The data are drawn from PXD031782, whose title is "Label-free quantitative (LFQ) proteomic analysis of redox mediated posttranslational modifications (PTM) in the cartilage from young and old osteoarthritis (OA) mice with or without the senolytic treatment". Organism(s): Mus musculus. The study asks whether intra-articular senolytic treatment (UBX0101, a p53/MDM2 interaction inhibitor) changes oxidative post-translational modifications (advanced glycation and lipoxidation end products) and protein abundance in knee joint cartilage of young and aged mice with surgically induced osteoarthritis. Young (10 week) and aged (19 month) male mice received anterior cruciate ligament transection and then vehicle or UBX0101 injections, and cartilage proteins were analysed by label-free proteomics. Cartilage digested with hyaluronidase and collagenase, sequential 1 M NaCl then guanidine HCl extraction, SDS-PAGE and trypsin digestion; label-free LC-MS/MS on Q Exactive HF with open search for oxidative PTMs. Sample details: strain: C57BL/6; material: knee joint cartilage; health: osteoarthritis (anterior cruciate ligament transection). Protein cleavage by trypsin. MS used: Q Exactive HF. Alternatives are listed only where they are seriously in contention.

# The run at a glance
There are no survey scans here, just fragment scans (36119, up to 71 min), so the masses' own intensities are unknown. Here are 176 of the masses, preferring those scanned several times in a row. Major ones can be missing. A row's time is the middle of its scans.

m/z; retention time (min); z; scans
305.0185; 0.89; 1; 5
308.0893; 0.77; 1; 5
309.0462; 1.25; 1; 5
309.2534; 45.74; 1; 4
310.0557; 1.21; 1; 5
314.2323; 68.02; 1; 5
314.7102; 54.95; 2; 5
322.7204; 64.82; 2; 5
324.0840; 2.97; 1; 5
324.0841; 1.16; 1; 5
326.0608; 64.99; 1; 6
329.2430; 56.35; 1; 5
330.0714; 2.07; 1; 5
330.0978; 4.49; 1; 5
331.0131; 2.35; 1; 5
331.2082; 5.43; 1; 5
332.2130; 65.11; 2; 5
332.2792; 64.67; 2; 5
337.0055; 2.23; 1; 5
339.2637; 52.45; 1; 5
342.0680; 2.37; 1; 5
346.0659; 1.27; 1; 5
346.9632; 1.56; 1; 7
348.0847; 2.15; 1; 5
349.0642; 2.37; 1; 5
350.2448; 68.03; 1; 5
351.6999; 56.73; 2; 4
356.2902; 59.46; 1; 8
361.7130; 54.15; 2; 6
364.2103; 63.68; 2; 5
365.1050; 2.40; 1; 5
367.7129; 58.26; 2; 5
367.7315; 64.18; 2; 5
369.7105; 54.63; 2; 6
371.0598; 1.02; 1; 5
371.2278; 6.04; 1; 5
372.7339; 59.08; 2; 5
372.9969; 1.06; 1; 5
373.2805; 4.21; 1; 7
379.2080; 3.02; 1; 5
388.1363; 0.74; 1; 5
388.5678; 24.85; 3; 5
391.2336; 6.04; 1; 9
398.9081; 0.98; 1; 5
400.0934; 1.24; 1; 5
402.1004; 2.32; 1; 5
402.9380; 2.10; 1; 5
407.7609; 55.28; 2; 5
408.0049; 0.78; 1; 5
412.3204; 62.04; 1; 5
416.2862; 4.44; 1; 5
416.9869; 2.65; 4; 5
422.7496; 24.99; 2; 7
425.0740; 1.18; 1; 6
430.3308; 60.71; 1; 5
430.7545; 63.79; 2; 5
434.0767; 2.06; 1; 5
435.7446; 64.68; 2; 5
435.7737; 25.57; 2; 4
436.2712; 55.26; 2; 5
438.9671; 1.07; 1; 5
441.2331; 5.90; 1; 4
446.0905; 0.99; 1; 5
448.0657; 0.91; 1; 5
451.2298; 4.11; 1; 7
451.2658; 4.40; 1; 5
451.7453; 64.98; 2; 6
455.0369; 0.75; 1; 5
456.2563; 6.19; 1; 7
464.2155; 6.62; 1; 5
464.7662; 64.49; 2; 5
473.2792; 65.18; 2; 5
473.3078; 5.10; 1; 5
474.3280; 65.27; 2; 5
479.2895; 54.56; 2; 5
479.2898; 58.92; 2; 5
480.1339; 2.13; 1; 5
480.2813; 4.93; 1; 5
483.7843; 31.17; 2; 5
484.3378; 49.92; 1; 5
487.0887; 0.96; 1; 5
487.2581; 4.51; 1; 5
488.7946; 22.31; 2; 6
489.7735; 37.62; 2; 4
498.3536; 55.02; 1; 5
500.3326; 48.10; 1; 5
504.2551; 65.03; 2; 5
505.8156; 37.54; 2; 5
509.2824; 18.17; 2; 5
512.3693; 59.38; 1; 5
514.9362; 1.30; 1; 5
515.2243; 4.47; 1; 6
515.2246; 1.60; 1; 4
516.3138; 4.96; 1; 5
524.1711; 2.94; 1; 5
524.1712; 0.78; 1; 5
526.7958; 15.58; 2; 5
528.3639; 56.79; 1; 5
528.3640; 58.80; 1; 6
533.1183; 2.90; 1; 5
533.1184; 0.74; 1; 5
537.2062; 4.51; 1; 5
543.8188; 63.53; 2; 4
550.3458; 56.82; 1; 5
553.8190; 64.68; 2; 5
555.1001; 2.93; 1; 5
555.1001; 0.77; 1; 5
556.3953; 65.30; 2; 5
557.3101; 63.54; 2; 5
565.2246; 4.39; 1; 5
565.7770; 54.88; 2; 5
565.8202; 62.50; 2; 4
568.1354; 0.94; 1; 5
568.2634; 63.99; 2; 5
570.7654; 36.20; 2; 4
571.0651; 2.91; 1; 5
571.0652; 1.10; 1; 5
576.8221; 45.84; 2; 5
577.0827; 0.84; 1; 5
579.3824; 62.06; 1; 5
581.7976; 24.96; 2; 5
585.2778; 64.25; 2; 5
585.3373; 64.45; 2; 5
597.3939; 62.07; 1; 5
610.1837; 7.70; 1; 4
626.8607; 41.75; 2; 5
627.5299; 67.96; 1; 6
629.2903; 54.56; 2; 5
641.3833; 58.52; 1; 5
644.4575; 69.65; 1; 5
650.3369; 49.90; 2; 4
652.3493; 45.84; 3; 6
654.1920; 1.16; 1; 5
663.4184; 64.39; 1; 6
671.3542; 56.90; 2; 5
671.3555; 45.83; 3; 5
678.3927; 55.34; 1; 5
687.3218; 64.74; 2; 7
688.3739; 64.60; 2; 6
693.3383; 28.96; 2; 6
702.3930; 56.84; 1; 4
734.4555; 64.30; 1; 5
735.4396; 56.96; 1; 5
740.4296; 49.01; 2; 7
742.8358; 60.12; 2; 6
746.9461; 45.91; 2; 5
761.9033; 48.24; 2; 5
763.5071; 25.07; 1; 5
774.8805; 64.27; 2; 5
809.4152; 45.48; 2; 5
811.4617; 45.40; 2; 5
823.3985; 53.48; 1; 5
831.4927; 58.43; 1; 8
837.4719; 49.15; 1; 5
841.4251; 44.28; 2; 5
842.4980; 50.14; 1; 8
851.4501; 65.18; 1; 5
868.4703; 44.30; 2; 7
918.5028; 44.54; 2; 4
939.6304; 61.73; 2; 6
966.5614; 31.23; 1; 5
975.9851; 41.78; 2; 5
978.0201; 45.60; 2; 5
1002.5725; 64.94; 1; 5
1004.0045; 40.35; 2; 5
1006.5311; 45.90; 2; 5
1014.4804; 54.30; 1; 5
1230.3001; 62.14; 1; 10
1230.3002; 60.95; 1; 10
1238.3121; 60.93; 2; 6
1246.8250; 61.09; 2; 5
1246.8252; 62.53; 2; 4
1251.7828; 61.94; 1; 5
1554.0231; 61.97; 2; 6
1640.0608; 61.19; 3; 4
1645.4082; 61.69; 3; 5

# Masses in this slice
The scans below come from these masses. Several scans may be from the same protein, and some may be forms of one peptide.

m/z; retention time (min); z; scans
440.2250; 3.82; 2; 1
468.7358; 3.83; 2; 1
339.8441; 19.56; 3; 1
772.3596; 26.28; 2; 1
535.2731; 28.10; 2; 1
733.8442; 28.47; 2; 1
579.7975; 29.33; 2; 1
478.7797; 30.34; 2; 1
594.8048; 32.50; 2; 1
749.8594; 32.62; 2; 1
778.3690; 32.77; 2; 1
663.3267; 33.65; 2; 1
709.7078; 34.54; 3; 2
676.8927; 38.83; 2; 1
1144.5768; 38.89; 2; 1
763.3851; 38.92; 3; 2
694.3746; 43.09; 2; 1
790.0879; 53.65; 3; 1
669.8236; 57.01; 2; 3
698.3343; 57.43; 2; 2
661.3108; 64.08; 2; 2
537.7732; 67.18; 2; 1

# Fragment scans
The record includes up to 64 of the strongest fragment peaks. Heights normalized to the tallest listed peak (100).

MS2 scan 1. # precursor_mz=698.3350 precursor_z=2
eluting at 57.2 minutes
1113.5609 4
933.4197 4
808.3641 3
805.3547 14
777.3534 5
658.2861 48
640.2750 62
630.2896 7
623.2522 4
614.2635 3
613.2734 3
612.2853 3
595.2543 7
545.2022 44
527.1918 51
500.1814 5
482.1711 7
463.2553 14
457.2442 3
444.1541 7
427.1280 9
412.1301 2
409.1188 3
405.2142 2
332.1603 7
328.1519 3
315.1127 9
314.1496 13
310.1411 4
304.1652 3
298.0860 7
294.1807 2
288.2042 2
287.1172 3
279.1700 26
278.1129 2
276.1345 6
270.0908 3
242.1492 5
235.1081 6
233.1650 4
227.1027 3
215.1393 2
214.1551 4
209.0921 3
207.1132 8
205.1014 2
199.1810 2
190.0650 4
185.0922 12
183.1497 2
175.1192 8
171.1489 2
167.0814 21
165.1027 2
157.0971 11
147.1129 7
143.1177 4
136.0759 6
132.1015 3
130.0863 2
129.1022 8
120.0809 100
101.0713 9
Explained peaks: 132.10 is y1, 279.17 is y2, 463.26 is y4, 315.11 is b2, 444.15 is b3, 545.20 is b4, 658.29 is b5, 805.35 is b6, 933.42 is b7, 527.19 is b4-H2O, 640.28 is b5-H2O, 190.07 is a1, 287.12 is a2, 630.29 is a5, 157.10 is int. PS-CO, 167.08 is int. PS-H2O, 185.09 is int. PS, 207.11 is int. SF-CO, 209.09 is int. PE-H2O, 215.14 is int. TL, 227.10 is int. PE, 235.11 is int. SF, 276.13 is int. FQ, 310.14 is int. PET-H2O, 314.15 is int. PSF-H2O, 328.15 is int. PET, 332.16 is int. PSF, 101.07 is Q immonium, 120.08 is F immonium
Best candidate: [Carbamidomethyl]-C[Carbamidomethyl]PETLFQPSFI
Confidence: 75%

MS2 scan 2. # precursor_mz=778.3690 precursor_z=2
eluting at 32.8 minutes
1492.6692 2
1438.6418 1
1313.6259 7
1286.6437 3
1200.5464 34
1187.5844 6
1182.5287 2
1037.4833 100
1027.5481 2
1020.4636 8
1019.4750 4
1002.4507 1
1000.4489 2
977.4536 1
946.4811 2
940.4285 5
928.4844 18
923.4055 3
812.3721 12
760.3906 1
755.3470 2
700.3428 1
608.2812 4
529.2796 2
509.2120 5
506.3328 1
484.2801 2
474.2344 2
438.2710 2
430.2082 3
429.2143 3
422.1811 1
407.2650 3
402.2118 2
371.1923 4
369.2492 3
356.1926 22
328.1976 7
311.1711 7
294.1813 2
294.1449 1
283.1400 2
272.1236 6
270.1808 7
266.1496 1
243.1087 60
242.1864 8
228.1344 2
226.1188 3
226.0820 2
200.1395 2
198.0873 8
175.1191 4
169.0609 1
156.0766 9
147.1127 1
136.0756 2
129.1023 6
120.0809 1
Explained peaks: 175.12 is y1, 422.18 is y3, 509.21 is y4, 608.28 is y5, 755.35 is y6, 812.37 is y7, 940.43 is y8, 1037.48 is y9, 1200.55 is y10, 1313.63 is y11, 243.11 is b2, 356.19 is b3, 923.41 is y8-NH3, 1019.48 is y9-H2O, 1020.46 is y9-NH3, 1182.53 is y10-H2O, 226.08 is b2-NH3, 328.20 is a3, 200.14 is int. NI-CO, 226.12 is int. PQ, 228.13 is int. NI, 283.14 is int. PQG, 430.21 is int. PQGF, 529.28 is int. PQGFV, 120.08 is F immonium, 136.08 is Y immonium
Best candidate: [Carbamidomethyl]-ANIYPQGFVSC[Carbamidomethyl]SR
Confidence: 70%

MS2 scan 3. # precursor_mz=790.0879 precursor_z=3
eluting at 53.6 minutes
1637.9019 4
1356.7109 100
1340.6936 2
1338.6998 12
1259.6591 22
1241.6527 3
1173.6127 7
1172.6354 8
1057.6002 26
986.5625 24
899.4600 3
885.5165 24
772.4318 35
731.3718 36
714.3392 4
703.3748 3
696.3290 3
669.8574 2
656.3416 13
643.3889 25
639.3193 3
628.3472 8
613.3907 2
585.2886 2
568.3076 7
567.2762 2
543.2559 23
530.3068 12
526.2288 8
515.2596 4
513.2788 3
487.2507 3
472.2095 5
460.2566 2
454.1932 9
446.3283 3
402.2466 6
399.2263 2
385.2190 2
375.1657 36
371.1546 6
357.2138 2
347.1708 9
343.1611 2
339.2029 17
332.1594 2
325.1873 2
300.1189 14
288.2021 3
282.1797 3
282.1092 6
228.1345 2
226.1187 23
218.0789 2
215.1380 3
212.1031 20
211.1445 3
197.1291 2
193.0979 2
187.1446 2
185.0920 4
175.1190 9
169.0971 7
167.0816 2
Explained peaks: 175.12 is y1, 288.20 is y2, 402.25 is y3, 530.31 is y4, 643.39 is y5, 772.43 is y6, 885.52 is y7, 986.56 is y8, 1057.60 is y9, 1172.64 is y10, 1259.66 is y11, 1356.71 is y12, 357.21 is b3, 568.31 is b5, 731.37 is b6, 899.46 is b8, 385.22 is y3-NH3, 513.28 is y4-NH3, 1241.65 is y11-H2O, 1338.70 is y12-H2O, 669.86 is y12-H2O²⁺, 226.12 is b2-H2O, 339.20 is b3-H2O, 714.34 is b6-NH3, 703.37 is a6, 167.08 is int. PS-H2O, 169.10 is int. PA, 185.09 is int. PS, 187.14 is int. TL-CO, 197.13 is int. TL-H2O, 211.14 is int. LP, 212.10 is int. PN, 215.14 is int. TL, 228.13 is int. NL, 282.11 is int. PSD-H2O, 282.18 is int. PAI, 300.12 is int. PSD, 325.19 is int. LPN, 332.16 is int. YPA, 371.15 is int. PSDA, 375.17 is int. PNY, 543.26 is int. PNYPA, 585.29 is int. PSDATL, 656.34 is int. PNYPAI
Best candidate: [Carbamidomethyl]-VSLPNYPAIPSDATLEIQNLR
Confidence: 70%

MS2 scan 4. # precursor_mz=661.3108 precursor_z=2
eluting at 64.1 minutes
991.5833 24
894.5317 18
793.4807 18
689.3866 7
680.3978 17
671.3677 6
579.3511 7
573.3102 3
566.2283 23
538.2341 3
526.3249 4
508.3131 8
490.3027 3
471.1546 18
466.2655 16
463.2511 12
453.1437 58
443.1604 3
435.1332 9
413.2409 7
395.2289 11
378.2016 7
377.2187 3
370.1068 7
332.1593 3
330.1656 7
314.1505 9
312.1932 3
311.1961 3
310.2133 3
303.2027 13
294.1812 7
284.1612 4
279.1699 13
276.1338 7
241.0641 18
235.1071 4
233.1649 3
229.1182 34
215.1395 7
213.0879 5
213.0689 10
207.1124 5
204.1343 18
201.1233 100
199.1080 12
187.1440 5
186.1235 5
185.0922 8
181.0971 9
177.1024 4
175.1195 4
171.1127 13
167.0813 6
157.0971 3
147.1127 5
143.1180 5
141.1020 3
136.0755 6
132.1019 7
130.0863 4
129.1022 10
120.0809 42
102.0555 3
Explained peaks: 132.10 is y1, 279.17 is y2, 463.25 is y4, 241.06 is b2, 370.11 is b3, 471.15 is b4, 453.14 is b4-H2O, 566.23 is b5-H2O, 213.07 is a2, 443.16 is a4, 314.15 is int. PSF-H2O, 332.16 is int. PSF, 102.06 is E immonium, 120.08 is F immonium
Best candidate: C[Pyro-carbamidomethyl]PETLFQPSFI
Confidence: 75%

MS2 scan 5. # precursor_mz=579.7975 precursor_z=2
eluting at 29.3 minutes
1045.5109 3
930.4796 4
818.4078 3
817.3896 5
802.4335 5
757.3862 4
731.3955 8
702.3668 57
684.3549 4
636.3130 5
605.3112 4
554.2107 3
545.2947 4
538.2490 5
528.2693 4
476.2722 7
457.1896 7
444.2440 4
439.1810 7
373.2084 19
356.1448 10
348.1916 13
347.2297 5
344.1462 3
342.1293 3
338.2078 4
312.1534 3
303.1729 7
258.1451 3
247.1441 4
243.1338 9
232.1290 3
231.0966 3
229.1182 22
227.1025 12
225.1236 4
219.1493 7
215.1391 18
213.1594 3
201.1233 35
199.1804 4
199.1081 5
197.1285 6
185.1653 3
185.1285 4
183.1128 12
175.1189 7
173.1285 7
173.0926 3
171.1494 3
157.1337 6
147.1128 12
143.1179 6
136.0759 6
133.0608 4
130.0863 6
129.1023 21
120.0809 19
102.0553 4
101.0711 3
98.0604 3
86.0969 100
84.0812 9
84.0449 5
Explained peaks: 147.11 is y1, 347.23 is y3, 476.27 is y4, 605.31 is y5, 702.37 is y6, 817.39 is y7, 930.48 is y8, 1045.51 is y9, 229.12 is b2, 129.10 is y1-H2O, 130.09 is y1-NH3, 684.35 is y6-H2O, 201.12 is a2, 199.11 is int. PE-CO, 227.10 is int. PE, 231.10 is int. ET, 342.13 is int. DPE, 344.15 is int. DID, 356.14 is int. PEE, 457.19 is int. PEET, 84.04 is E-H2O immonium, 84.08 is K-NH3 immonium, 86.10 is L/I immonium, 102.06 is E immonium
Best candidate: IDIDPEETVK
Confidence: 99%

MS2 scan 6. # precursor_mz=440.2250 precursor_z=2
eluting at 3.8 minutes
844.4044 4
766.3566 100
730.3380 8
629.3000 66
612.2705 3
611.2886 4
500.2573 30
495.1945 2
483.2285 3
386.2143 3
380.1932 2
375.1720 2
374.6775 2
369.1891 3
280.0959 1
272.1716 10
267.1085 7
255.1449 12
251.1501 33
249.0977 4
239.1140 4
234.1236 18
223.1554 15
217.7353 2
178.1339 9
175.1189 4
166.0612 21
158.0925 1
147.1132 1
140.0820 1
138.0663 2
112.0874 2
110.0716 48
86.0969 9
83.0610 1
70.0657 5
Explained peaks: 175.12 is y1, 272.17 is y2, 386.21 is y3, 500.26 is y4, 629.30 is y5, 766.36 is y6, 251.15 is b2, 380.19 is b3, 158.09 is y1-NH3, 255.14 is y2-NH3, 369.19 is y3-NH3, 483.23 is y4-NH3, 611.29 is y5-H2O, 612.27 is y5-NH3, 374.68 is y6-H2O²⁺, 375.17 is y6-NH3²⁺, 223.16 is a2, 239.11 is int. HE-CO, 249.10 is int. HE-H2O, 267.11 is int. HE, 495.19 is int. HENN, 70.07 is P immonium, 86.10 is L/I immonium, 110.07 is H immonium, 112.09 is R-NH3 immonium
Best candidate: LHENNPR
Confidence: 99%

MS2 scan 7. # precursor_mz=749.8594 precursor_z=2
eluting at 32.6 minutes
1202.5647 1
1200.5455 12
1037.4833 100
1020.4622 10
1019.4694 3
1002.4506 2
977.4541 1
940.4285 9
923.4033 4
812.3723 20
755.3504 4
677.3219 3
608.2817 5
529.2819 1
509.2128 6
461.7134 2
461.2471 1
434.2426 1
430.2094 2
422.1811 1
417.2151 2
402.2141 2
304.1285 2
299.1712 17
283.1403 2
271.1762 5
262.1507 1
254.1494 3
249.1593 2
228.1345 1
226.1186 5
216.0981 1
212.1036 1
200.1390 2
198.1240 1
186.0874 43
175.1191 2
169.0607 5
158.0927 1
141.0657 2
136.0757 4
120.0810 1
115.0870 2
Explained peaks: 175.12 is y1, 262.15 is y2, 422.18 is y3, 509.21 is y4, 608.28 is y5, 755.35 is y6, 812.37 is y7, 940.43 is y8, 1037.48 is y9, 1200.55 is y10, 186.09 is b2, 299.17 is b3, 923.40 is y8-NH3, 461.71 is y8-H2O²⁺, 1019.47 is y9-H2O, 1020.46 is y9-NH3, 169.06 is b2-NH3, 158.09 is a2, 271.18 is a3, 198.12 is int. PQ-CO, 200.14 is int. NI-CO, 226.12 is int. PQ, 228.13 is int. NI, 283.14 is int. PQG, 430.21 is int. PQGF, 120.08 is F immonium, 136.08 is Y immonium
Best candidate: ANIYPQGFVSC[Carbamidomethyl]SR
Confidence: 99%

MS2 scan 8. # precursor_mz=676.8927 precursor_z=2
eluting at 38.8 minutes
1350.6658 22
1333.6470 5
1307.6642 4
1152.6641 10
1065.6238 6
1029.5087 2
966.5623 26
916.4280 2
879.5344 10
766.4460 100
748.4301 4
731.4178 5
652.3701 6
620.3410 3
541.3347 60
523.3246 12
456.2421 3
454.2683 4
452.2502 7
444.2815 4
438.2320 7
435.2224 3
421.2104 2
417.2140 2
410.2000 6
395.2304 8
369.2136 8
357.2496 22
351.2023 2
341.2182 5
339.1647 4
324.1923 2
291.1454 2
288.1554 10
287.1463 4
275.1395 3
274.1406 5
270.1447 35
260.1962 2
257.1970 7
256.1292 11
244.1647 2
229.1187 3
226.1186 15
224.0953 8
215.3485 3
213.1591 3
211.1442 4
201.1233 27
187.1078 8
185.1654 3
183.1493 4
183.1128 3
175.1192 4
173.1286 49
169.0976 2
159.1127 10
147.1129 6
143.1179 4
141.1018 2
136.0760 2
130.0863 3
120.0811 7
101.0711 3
Explained peaks: 147.11 is y1, 260.20 is y2, 357.25 is y3, 444.28 is y4, 541.33 is y5, 766.45 is y7, 879.53 is y8, 966.56 is y9, 1065.62 is y10, 1152.66 is y11, 201.12 is b2, 288.16 is b3, 130.09 is y1-NH3, 523.32 is y5-H2O, 652.37 is y6-NH3, 748.43 is y7-H2O, 183.11 is b2-H2O, 270.14 is b3-H2O, 369.21 is b4-H2O, 456.24 is b5-H2O, 173.13 is a2, 159.11 is int. SV-CO, 169.10 is int. SV-H2O, 183.15 is int. IP-CO, 187.11 is int. SV, 211.14 is int. IP, 226.12 is int. PQ, 256.13 is int. SVS-H2O, 274.14 is int. SVS, 395.23 is int. PSPL, 410.20 is int. PQPS, 620.34 is int. PQPSPL, 101.07 is Q immonium
Best candidate: SLSVSIPQPSPLK
Confidence: 99%

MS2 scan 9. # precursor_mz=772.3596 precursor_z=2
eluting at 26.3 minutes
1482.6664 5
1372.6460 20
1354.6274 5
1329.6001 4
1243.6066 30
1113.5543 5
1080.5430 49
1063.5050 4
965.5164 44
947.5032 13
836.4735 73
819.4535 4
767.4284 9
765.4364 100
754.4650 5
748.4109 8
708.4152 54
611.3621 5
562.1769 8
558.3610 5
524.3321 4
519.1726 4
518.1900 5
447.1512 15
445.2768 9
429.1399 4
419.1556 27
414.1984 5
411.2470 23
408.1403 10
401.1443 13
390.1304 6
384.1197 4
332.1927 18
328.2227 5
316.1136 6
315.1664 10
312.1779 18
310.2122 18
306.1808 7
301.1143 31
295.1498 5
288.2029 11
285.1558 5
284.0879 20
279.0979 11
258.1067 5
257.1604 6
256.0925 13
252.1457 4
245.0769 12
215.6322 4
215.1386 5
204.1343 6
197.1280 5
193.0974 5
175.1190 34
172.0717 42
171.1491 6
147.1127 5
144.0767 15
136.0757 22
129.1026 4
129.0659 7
Explained peaks: 175.12 is y1, 312.18 is y2, 411.25 is y3, 524.33 is y4, 611.36 is y5, 708.42 is y6, 765.44 is y7, 836.47 is y8, 965.52 is y9, 1080.54 is y10, 1243.61 is y11, 1372.65 is y12, 172.07 is b1, 301.11 is b2, 295.15 is y2-NH3, 748.41 is y7-NH3, 819.45 is y8-NH3, 947.50 is y9-H2O, 1354.63 is y12-H2O, 284.09 is b2-NH3, 447.15 is b3-NH3, 562.18 is b4-NH3, 144.08 is a1, 129.07 is int. AG, 245.08 is int. DE, 258.11 is int. EAG, 279.10 is int. YD, 316.11 is int. DEA, 390.13 is int. EYD-H2O, 408.14 is int. EYD, 136.08 is Y immonium
Best candidate: [Carbamyl]-QEYDEAGPSIVHR
Confidence: 85%

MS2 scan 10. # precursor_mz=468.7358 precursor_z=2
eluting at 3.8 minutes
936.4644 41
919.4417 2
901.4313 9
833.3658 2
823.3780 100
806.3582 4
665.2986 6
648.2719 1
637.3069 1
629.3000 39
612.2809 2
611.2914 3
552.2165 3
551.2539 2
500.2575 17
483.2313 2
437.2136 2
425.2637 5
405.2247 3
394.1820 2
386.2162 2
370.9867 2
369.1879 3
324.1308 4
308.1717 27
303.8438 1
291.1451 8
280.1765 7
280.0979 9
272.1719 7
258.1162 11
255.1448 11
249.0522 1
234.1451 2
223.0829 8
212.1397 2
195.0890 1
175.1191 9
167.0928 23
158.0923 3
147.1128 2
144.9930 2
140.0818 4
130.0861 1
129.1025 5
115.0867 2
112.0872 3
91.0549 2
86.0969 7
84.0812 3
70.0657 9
Compared with scan 6, the neutral mass is about 57.02 Da heavier. Recurring here: scan 6's y1, y2, y3, y4 and y5. Shifted by that mass: that scan's b2 to 308.17, b3 to 437.21, y6 to 823.38.
Explained peaks: 175.12 is y1, 272.17 is y2, 386.22 is y3, 500.26 is y4, 629.30 is y5, 823.38 is y6, 308.17 is b2, 437.21 is b3, 551.25 is b4, 665.30 is b5, 158.09 is y1-NH3, 255.14 is y2-NH3, 369.19 is y3-NH3, 483.23 is y4-NH3, 611.29 is y5-H2O, 806.36 is y6-NH3, 648.27 is b5-NH3, 280.18 is a2, 637.31 is a5, 936.46 is precursor, 324.13 is int. H[Carbamidomethyl]E, 552.22 is int. H[Carbamidomethyl]ENN, 70.07 is P immonium, 86.10 is L/I immonium, 112.09 is R-NH3 immonium
Best candidate: LH[Carbamidomethyl]ENNPR
Confidence: 90%

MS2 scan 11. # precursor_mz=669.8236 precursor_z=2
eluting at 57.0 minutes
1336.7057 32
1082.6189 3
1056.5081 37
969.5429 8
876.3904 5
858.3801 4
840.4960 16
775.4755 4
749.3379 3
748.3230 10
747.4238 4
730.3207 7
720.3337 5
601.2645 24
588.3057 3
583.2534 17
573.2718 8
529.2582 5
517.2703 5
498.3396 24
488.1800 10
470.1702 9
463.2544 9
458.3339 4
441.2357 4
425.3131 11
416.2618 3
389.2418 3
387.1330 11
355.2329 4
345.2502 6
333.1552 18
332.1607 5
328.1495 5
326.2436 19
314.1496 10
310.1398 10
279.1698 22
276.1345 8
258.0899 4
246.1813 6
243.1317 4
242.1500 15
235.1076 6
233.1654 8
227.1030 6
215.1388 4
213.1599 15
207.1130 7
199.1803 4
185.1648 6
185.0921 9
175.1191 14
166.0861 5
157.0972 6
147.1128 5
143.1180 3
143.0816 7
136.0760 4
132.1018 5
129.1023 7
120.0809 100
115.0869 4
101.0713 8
Explained peaks: 132.10 is y1, 279.17 is y2, 463.25 is y4, 258.09 is b2, 387.13 is b3, 488.18 is b4, 601.26 is b5, 876.39 is b7, 470.17 is b4-H2O, 583.25 is b5-H2O, 730.32 is b6-H2O, 858.38 is b7-H2O, 573.27 is a5, 310.14 is int. PET-H2O, 314.15 is int. PSF-H2O, 328.15 is int. PET, 332.16 is int. PSF, 441.24 is int. PETL, 588.31 is int. PETLF, 101.07 is Q immonium, 120.08 is F immonium
Best candidate: C[Carbamidomethyl]PETLFQPSFI
Confidence: 99%

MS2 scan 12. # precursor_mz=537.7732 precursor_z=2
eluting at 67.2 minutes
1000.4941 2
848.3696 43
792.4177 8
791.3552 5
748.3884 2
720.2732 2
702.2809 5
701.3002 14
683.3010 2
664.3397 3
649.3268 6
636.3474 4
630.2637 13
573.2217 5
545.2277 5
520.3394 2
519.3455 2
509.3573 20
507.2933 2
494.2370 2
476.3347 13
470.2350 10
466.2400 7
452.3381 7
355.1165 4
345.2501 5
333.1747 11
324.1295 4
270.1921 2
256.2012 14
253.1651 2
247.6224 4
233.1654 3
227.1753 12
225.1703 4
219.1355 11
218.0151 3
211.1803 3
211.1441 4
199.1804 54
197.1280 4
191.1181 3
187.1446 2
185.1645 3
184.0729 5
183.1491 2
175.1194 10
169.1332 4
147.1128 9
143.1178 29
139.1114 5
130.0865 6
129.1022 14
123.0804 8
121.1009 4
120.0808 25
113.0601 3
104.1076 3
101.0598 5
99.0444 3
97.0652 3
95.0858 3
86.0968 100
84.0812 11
Explained peaks: 147.11 is y1, 333.17 is y2, 470.24 is y3, 630.26 is y4, 701.30 is y5, 848.37 is y6, 227.18 is b2, 129.10 is y1-H2O, 130.09 is y1-NH3, 683.30 is y5-H2O, 199.18 is a2, 324.13 is int. HE[Carbamidomethyl], 84.08 is K-NH3 immonium, 86.10 is L/I immonium, 120.08 is F immonium
Best candidate: LIFAC[Carbamidomethyl]HE[Carbamidomethyl]K
Confidence: 60%
Not ruled out: LIFAC[Carbamidomethyl]H[Carbamidomethyl]EK (15%)
Positional isomers that this scan does not fully resolve.

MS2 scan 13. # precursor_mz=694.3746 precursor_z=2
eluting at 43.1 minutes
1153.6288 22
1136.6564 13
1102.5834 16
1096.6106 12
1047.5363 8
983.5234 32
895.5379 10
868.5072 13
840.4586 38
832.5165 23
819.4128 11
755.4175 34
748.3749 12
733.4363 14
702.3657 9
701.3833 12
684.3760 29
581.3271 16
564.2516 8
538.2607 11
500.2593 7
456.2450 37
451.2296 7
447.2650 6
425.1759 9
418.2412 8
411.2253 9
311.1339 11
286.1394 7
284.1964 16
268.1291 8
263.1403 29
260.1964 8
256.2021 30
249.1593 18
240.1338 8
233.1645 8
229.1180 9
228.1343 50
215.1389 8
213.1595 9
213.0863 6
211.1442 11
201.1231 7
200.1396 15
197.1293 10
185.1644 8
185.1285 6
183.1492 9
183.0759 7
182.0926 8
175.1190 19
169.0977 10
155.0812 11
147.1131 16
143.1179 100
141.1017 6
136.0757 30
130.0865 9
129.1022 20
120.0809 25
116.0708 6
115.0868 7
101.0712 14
Explained peaks: 175.12 is y1, 564.25 is y4, 748.37 is y6, 819.41 is y7, 228.13 is b2, 456.25 is b4, 500.26 is y4-CH4SO, 684.38 is y6-CH4SO, 755.42 is y7-CH4SO, 983.52 is y9-CH4SO, 1096.61 is y10-CH4SO, 1153.63 is y11-CH4SO, 143.12 is a1, 200.14 is a2, 286.14 is int. GLD, 101.07 is Q immonium
Best candidate: [Carbamidomethyl]-IGLDLAALNM[Oxidation]QR
Confidence: 75%

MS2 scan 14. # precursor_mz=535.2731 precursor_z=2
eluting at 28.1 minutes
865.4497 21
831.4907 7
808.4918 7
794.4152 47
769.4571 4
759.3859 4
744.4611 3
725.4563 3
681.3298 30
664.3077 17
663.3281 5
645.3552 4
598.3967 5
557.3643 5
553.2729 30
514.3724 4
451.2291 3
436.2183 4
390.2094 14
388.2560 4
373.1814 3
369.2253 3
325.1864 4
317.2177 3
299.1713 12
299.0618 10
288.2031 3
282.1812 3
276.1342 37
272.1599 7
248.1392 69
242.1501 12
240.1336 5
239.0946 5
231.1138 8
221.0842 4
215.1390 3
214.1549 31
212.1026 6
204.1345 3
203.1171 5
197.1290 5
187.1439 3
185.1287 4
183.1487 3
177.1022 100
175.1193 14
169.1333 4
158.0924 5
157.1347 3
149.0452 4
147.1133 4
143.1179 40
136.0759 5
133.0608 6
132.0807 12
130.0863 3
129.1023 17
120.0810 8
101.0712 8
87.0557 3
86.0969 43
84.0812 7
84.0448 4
Explained peaks: 175.12 is y1, 390.21 is y4, 553.27 is y5, 681.33 is y6, 794.42 is y7, 865.45 is y8, 276.13 is b2, 158.09 is y1-NH3, 373.18 is y4-NH3, 664.31 is y6-NH3, 177.10 is a1, 248.14 is a2, 157.13 is int. AI-CO, 185.13 is int. AI, 214.15 is int. IQ-CO, 242.15 is int. IQ, 84.04 is Q-NH3 immonium, 86.10 is L/I immonium, 101.07 is Q immonium, 120.08 is F immonium, 136.08 is Y immonium
Best candidate: [Carbamidomethyl]-FAIQYGTGR
Confidence: 85%

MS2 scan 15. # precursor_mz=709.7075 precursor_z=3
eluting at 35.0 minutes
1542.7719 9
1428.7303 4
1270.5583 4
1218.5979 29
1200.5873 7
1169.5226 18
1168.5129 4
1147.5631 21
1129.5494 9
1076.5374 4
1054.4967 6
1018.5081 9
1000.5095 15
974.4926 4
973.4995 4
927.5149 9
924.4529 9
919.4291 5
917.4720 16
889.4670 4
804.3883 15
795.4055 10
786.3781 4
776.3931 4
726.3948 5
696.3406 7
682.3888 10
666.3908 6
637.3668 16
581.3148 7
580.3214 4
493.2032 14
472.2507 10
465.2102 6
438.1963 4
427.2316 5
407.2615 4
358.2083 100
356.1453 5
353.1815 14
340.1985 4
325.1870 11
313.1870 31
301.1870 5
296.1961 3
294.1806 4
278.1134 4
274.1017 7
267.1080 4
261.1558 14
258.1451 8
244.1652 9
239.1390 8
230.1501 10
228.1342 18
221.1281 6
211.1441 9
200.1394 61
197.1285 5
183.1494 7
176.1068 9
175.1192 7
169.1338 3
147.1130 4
Explained peaks: 175.12 is y1, 356.15 is b3, 493.20 is b4, 804.39 is b7, 917.47 is b8, 1147.56 is b10, 1218.60 is b11, 1428.73 is b13, 1542.77 is b14, 786.38 is b7-H2O, 1000.51 is b9-H2O, 1129.55 is b10-H2O, 1200.59 is b11-H2O, 465.21 is a4, 776.39 is a7, 325.19 is int. PLN, 340.20 is int. NPK
Best candidate: PEEHPTLLTEAPLNPKANR
Confidence: 99%

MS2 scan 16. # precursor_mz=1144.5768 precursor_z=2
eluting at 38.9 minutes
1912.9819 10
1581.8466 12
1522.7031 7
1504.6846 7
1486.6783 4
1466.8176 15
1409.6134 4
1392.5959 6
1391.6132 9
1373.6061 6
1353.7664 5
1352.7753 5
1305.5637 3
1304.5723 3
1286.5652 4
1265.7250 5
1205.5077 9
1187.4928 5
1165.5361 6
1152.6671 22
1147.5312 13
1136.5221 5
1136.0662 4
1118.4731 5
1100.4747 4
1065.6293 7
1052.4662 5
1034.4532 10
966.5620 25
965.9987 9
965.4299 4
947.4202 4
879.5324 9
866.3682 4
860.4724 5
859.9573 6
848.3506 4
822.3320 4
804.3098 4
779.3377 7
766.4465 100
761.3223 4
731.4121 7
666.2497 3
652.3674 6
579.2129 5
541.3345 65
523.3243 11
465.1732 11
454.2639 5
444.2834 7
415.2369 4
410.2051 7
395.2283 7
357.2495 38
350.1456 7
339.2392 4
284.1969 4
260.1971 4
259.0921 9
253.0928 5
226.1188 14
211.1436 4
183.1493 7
Relative to scan 8, the neutral mass is about 935.37 Da heavier. Recurring here: scan 8's y3, y4, y5, y7, y8, y9, y10 and y11.
Explained peaks: 260.20 is y2, 357.25 is y3, 444.28 is y4, 541.33 is y5, 766.45 is y7, 879.53 is y8, 966.56 is y9, 1065.63 is y10, 1152.67 is y11, 1352.78 is y13, 1466.82 is y14, 1581.85 is y15, 859.96 is y16²⁺, 966.00 is y18²⁺, 259.09 is b2, 822.33 is b7, 1409.61 is b13, 1522.70 is b14, 339.24 is y3-H2O, 523.32 is y5-H2O, 652.37 is y6-NH3, 1912.98 is y18-H2O, 804.31 is b7-H2O, 1118.47 is b10-H2O, 1205.51 is b11-H2O, 1304.57 is b12-H2O, 1305.56 is b12-NH3, 1391.61 is b13-H2O, 1392.60 is b13-NH3, 1504.68 is b14-H2O, 1136.07 is precursor-NH3²⁺, 183.15 is int. IP-CO, 211.14 is int. IP, 226.12 is int. PQ, 253.09 is int. DH, 350.15 is int. PDH, 395.23 is int. PSPL, 410.21 is int. PQPS, 465.17 is int. PDHD, 579.21 is int. PDHDN, 666.25 is int. PDHDNS
Best candidate: EEVPDHDNSLSVSIPQPSPLK
Confidence: 99%

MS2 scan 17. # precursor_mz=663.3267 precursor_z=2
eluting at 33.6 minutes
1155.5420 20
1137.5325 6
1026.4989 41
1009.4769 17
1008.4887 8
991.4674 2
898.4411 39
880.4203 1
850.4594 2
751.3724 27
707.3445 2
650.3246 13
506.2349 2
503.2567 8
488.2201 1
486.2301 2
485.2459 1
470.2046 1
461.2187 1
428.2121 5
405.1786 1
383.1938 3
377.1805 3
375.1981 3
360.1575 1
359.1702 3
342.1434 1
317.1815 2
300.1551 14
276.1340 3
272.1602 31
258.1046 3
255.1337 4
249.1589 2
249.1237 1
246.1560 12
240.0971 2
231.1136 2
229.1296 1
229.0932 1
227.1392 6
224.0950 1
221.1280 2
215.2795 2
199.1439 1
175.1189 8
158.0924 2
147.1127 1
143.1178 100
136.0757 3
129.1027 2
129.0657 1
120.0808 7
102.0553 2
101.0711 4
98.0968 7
Explained peaks: 175.12 is y1, 246.16 is y2, 375.20 is y3, 503.26 is y4, 650.32 is y5, 751.37 is y6, 898.44 is y7, 1026.50 is y8, 1155.54 is y9, 300.16 is b2, 428.21 is b3, 158.09 is y1-NH3, 229.13 is y2-NH3, 485.25 is y4-H2O, 486.23 is y4-NH3, 1008.49 is y8-H2O, 1009.48 is y8-NH3, 1137.53 is y9-H2O, 143.12 is a1, 272.16 is a2, 221.13 is int. FT-CO, 231.11 is int. FT-H2O, 249.12 is int. FT, 276.13 is int. QF, 359.17 is int. QFT-H2O, 377.18 is int. QFT, 405.18 is int. EQF, 101.07 is Q immonium, 102.06 is E immonium, 120.08 is F immonium
Best candidate: [Carbamidomethyl]-LEQFTFQEAR
Confidence: 80%

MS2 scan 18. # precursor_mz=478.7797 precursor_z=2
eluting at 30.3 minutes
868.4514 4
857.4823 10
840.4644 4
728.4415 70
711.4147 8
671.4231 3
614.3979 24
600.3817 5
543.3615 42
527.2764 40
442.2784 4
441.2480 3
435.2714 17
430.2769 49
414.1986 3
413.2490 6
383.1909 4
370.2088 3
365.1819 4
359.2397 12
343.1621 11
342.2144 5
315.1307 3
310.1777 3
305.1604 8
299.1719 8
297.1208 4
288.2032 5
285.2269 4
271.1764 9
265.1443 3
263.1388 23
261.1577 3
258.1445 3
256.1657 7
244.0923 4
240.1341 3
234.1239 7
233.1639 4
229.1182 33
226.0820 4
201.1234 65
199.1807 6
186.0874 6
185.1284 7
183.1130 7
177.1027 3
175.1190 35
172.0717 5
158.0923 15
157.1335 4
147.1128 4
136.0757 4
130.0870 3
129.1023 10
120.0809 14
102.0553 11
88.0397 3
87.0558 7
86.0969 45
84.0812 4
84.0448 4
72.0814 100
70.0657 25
Explained peaks: 175.12 is y1, 288.20 is y2, 359.24 is y3, 430.28 is y4, 543.36 is y5, 315.13 is b2, 414.20 is b3, 158.09 is y1-NH3, 271.18 is y2-NH3, 342.21 is y3-NH3, 413.25 is y4-NH3, 297.12 is b2-H2O, 157.13 is int. IA-CO, 185.13 is int. IA, 256.17 is int. IAA, 72.08 is V immonium, 84.04 is E-H2O immonium, 86.10 is L/I immonium, 102.06 is E immonium
Best candidate: [Carbamidomethyl]-EQVIAALR
Confidence: 35%
Not ruled out: [Carbamidomethyl]-EQVLAAIR (35%)
I/L variants: identical fragment masses.

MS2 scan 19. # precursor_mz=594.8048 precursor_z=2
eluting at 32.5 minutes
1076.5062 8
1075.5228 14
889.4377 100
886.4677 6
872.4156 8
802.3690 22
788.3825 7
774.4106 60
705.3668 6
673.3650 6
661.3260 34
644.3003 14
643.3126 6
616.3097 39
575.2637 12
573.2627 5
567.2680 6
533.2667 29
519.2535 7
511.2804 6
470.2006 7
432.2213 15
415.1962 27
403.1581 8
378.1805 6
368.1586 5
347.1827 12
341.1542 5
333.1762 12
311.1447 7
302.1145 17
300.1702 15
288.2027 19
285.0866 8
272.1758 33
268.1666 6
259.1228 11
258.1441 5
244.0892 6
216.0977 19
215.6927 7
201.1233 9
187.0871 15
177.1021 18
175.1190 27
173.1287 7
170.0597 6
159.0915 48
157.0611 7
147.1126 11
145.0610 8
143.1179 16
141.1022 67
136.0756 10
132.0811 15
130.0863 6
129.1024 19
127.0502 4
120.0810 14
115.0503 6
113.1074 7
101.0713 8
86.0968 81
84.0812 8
Explained peaks: 175.12 is y1, 432.22 is y4, 533.27 is y5, 661.33 is y6, 774.41 is y7, 889.44 is y8, 1075.52 is y9, 300.17 is b2, 415.20 is b3, 643.31 is y6-H2O, 644.30 is y6-NH3, 872.42 is y8-NH3, 272.18 is a2, 302.11 is int. WD, 86.10 is L/I immonium, 101.07 is Q immonium, 159.09 is W immonium
Best candidate: IWDLQTGAER
Confidence: 99%

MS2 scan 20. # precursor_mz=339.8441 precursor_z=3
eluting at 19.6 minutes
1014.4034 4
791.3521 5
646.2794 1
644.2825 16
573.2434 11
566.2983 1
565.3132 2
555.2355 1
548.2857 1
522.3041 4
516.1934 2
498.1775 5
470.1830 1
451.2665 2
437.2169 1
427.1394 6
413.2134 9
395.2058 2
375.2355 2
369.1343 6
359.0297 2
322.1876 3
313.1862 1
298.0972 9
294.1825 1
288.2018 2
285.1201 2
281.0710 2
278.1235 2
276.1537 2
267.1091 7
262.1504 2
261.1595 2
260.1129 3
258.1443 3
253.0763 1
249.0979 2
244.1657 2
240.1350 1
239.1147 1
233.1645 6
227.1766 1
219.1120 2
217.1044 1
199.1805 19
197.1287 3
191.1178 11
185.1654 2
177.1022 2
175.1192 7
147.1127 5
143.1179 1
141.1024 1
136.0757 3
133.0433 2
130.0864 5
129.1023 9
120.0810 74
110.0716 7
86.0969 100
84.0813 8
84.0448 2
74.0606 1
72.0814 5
Explained peaks: 147.11 is y1, 74.06 is y1²⁺, 276.15 is y2, 413.21 is y3, 573.24 is y4, 644.28 is y5, 791.35 is y6, 227.18 is b2, 129.10 is y1-H2O, 130.09 is y1-NH3, 258.14 is y2-H2O, 395.21 is y3-H2O, 555.24 is y4-H2O, 278.12 is y4-H2O²⁺, 199.18 is a2, 191.12 is int. FA-CO, 219.11 is int. FA, 233.16 is int. IF-CO, 239.11 is int. HE-CO, 249.10 is int. HE-H2O, 261.16 is int. IF, 267.11 is int. HE, 298.10 is int. C[Carbamidomethyl]H, 369.13 is int. AC[Carbamidomethyl]H, 427.14 is int. C[Carbamidomethyl]HE, 498.18 is int. AC[Carbamidomethyl]HE, 84.04 is E-H2O immonium, 84.08 is K-NH3 immonium, 86.10 is L/I immonium, 110.07 is H immonium, 120.08 is F immonium, 133.04 is C(cam) immonium
Best candidate: LIFAC[Carbamidomethyl]HEK
Confidence: 99%

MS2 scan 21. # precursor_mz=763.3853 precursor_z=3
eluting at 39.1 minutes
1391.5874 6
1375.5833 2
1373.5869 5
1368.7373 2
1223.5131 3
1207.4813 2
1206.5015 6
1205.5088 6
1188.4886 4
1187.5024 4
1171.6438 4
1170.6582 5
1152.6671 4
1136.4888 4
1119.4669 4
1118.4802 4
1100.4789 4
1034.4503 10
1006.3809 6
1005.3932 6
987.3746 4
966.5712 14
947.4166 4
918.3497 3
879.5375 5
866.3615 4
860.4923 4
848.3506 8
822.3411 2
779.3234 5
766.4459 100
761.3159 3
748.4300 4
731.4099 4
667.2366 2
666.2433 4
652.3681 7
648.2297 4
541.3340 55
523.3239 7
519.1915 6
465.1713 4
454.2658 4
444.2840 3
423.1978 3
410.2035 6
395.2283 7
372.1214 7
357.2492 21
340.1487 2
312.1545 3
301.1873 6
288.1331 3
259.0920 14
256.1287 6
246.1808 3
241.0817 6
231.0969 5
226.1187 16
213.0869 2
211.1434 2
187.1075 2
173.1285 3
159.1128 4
The same neutral mass as scan 16, at another charge and at about the same time. Recurring here: scan 16's b7, y3, y4, y5, y7, y8, y9 and y11.
Explained peaks: 357.25 is y3, 444.28 is y4, 541.33 is y5, 766.45 is y7, 879.54 is y8, 966.57 is y9, 1152.67 is y11, 259.09 is b2, 822.34 is b7, 1136.49 is b10, 1223.51 is b11, 523.32 is y5-H2O, 652.37 is y6-NH3, 748.43 is y7-H2O, 241.08 is b2-H2O, 340.15 is b3-H2O, 918.35 is b8-H2O, 1005.39 is b9-H2O, 1006.38 is b9-NH3, 1118.48 is b10-H2O, 1119.47 is b10-NH3, 1205.51 is b11-H2O, 1206.50 is b11-NH3, 1391.59 is b13-H2O, 231.10 is a2, 159.11 is int. SV-CO, 187.11 is int. SV, 211.14 is int. IP, 213.09 is int. PD, 226.12 is int. PQ, 312.15 is int. VPD, 395.23 is int. PSPL, 410.20 is int. PQPS, 465.17 is int. PDHD
Best candidate: EEVPDHDNSLSVSIPQPSPLK
Confidence: 99%

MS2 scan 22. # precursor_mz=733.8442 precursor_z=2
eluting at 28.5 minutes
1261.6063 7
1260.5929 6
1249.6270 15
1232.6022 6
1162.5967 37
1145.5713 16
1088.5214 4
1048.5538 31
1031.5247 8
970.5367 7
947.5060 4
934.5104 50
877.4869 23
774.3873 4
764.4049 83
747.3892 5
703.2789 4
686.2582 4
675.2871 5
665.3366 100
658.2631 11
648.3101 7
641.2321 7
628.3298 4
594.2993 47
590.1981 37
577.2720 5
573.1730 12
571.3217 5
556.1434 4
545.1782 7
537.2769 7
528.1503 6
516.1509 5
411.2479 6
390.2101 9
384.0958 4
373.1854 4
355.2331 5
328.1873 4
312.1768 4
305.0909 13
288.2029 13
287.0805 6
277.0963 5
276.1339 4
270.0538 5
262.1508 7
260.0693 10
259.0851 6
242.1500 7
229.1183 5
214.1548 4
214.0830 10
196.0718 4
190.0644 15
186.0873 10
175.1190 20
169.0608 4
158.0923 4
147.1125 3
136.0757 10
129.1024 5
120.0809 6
Explained peaks: 175.12 is y1, 262.15 is y2, 390.21 is y3, 537.28 is y4, 594.30 is y5, 665.34 is y6, 764.40 is y7, 877.49 is y8, 934.51 is y9, 1048.55 is y10, 1162.60 is y11, 1249.63 is y12, 305.09 is b2, 590.20 is b5, 703.28 is b6, 158.09 is y1-NH3, 373.19 is y3-NH3, 577.27 is y5-NH3, 648.31 is y6-NH3, 1031.52 is y10-NH3, 1145.57 is y11-NH3, 1232.60 is y12-NH3, 287.08 is b2-H2O, 516.15 is b4-NH3, 573.17 is b5-NH3, 686.26 is b6-NH3, 190.06 is a1, 277.10 is a2, 675.29 is a6, 276.13 is int. FQ, 120.08 is F immonium
Best candidate: [Carbamidomethyl]-C[Carbamidomethyl]SNNGLVAGFQSR
Confidence: 90%

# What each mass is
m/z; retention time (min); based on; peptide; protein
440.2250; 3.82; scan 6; LHENNPR; S100a9
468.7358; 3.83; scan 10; LH[Carbamidomethyl]ENNPR; S100a9
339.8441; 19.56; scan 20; LIFAC[Carbamidomethyl]HEK; S100a9
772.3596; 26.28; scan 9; [Carbamyl]-QEYDEAGPSIVHR; Acta1 (or a close relative)
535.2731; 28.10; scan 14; [Carbamidomethyl]-FAIQYGTGR; Napsa
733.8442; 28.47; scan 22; [Carbamidomethyl]-C[Carbamidomethyl]SNNGLVAGFQSR; Dpt
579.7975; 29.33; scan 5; IDIDPEETVK; Rad23b
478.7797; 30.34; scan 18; [Carbamidomethyl]-EQVIAALR (only a guess); Rad23b (or a close relative), if the peptide is right
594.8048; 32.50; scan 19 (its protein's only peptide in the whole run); IWDLQTGAER; Coro7 (rests on one peptide)
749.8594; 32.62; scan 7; ANIYPQGFVSC[Carbamidomethyl]SR; Epx
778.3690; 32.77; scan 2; [Carbamidomethyl]-ANIYPQGFVSC[Carbamidomethyl]SR (uncertain); Epx, if the peptide is right
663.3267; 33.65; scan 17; [Carbamidomethyl]-LEQFTFQEAR (uncertain); Acan, if the peptide is right
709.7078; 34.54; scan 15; PEEHPTLLTEAPLNPKANR; Acta1 (or a close relative)
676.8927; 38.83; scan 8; SLSVSIPQPSPLK; Acan
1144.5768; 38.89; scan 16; EEVPDHDNSLSVSIPQPSPLK; Acan
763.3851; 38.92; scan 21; EEVPDHDNSLSVSIPQPSPLK; Acan
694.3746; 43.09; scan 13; [Carbamidomethyl]-IGLDLAALNM[Oxidation]QR (uncertain); Epx, if the peptide is right
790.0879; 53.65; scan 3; [Carbamidomethyl]-VSLPNYPAIPSDATLEIQNLR (uncertain); Acan, if the peptide is right
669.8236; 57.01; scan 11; C[Carbamidomethyl]PETLFQPSFI; Acta1 (or a close relative)
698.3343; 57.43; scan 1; [Carbamidomethyl]-C[Carbamidomethyl]PETLFQPSFI (uncertain); Acta1 (or a close relative), if the peptide is right
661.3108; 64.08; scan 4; C[Pyro-carbamidomethyl]PETLFQPSFI (uncertain); Acta1 (or a close relative), if the peptide is right
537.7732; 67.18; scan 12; LIFAC[Carbamidomethyl]HE[Carbamidomethyl]K (uncertain); S100a9, if the peptide is right

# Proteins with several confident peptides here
- Scans 6, 10 and 20: 2 peptides of Protein S100-A9 (S100a9, P31725). These scans cover residues 87-101 of its 113 residues. Scan 12 may belong here too.
- Scans 8, 16 and 21: 2 peptides of Aggrecan core protein (Acan, Q61282). These scans cover residues 20-40 of its 2132 residues. Scans 3 and 17 may belong here too.
- Scans 9, 11 and 15: 3 peptides of Actin, alpha skeletal muscle (Acta1, P68134). These scans cover residues 100-118, 259-269 and 362-374 of its 377 residues. Each could also come from a close relative. Scans 1 and 4 may belong here too.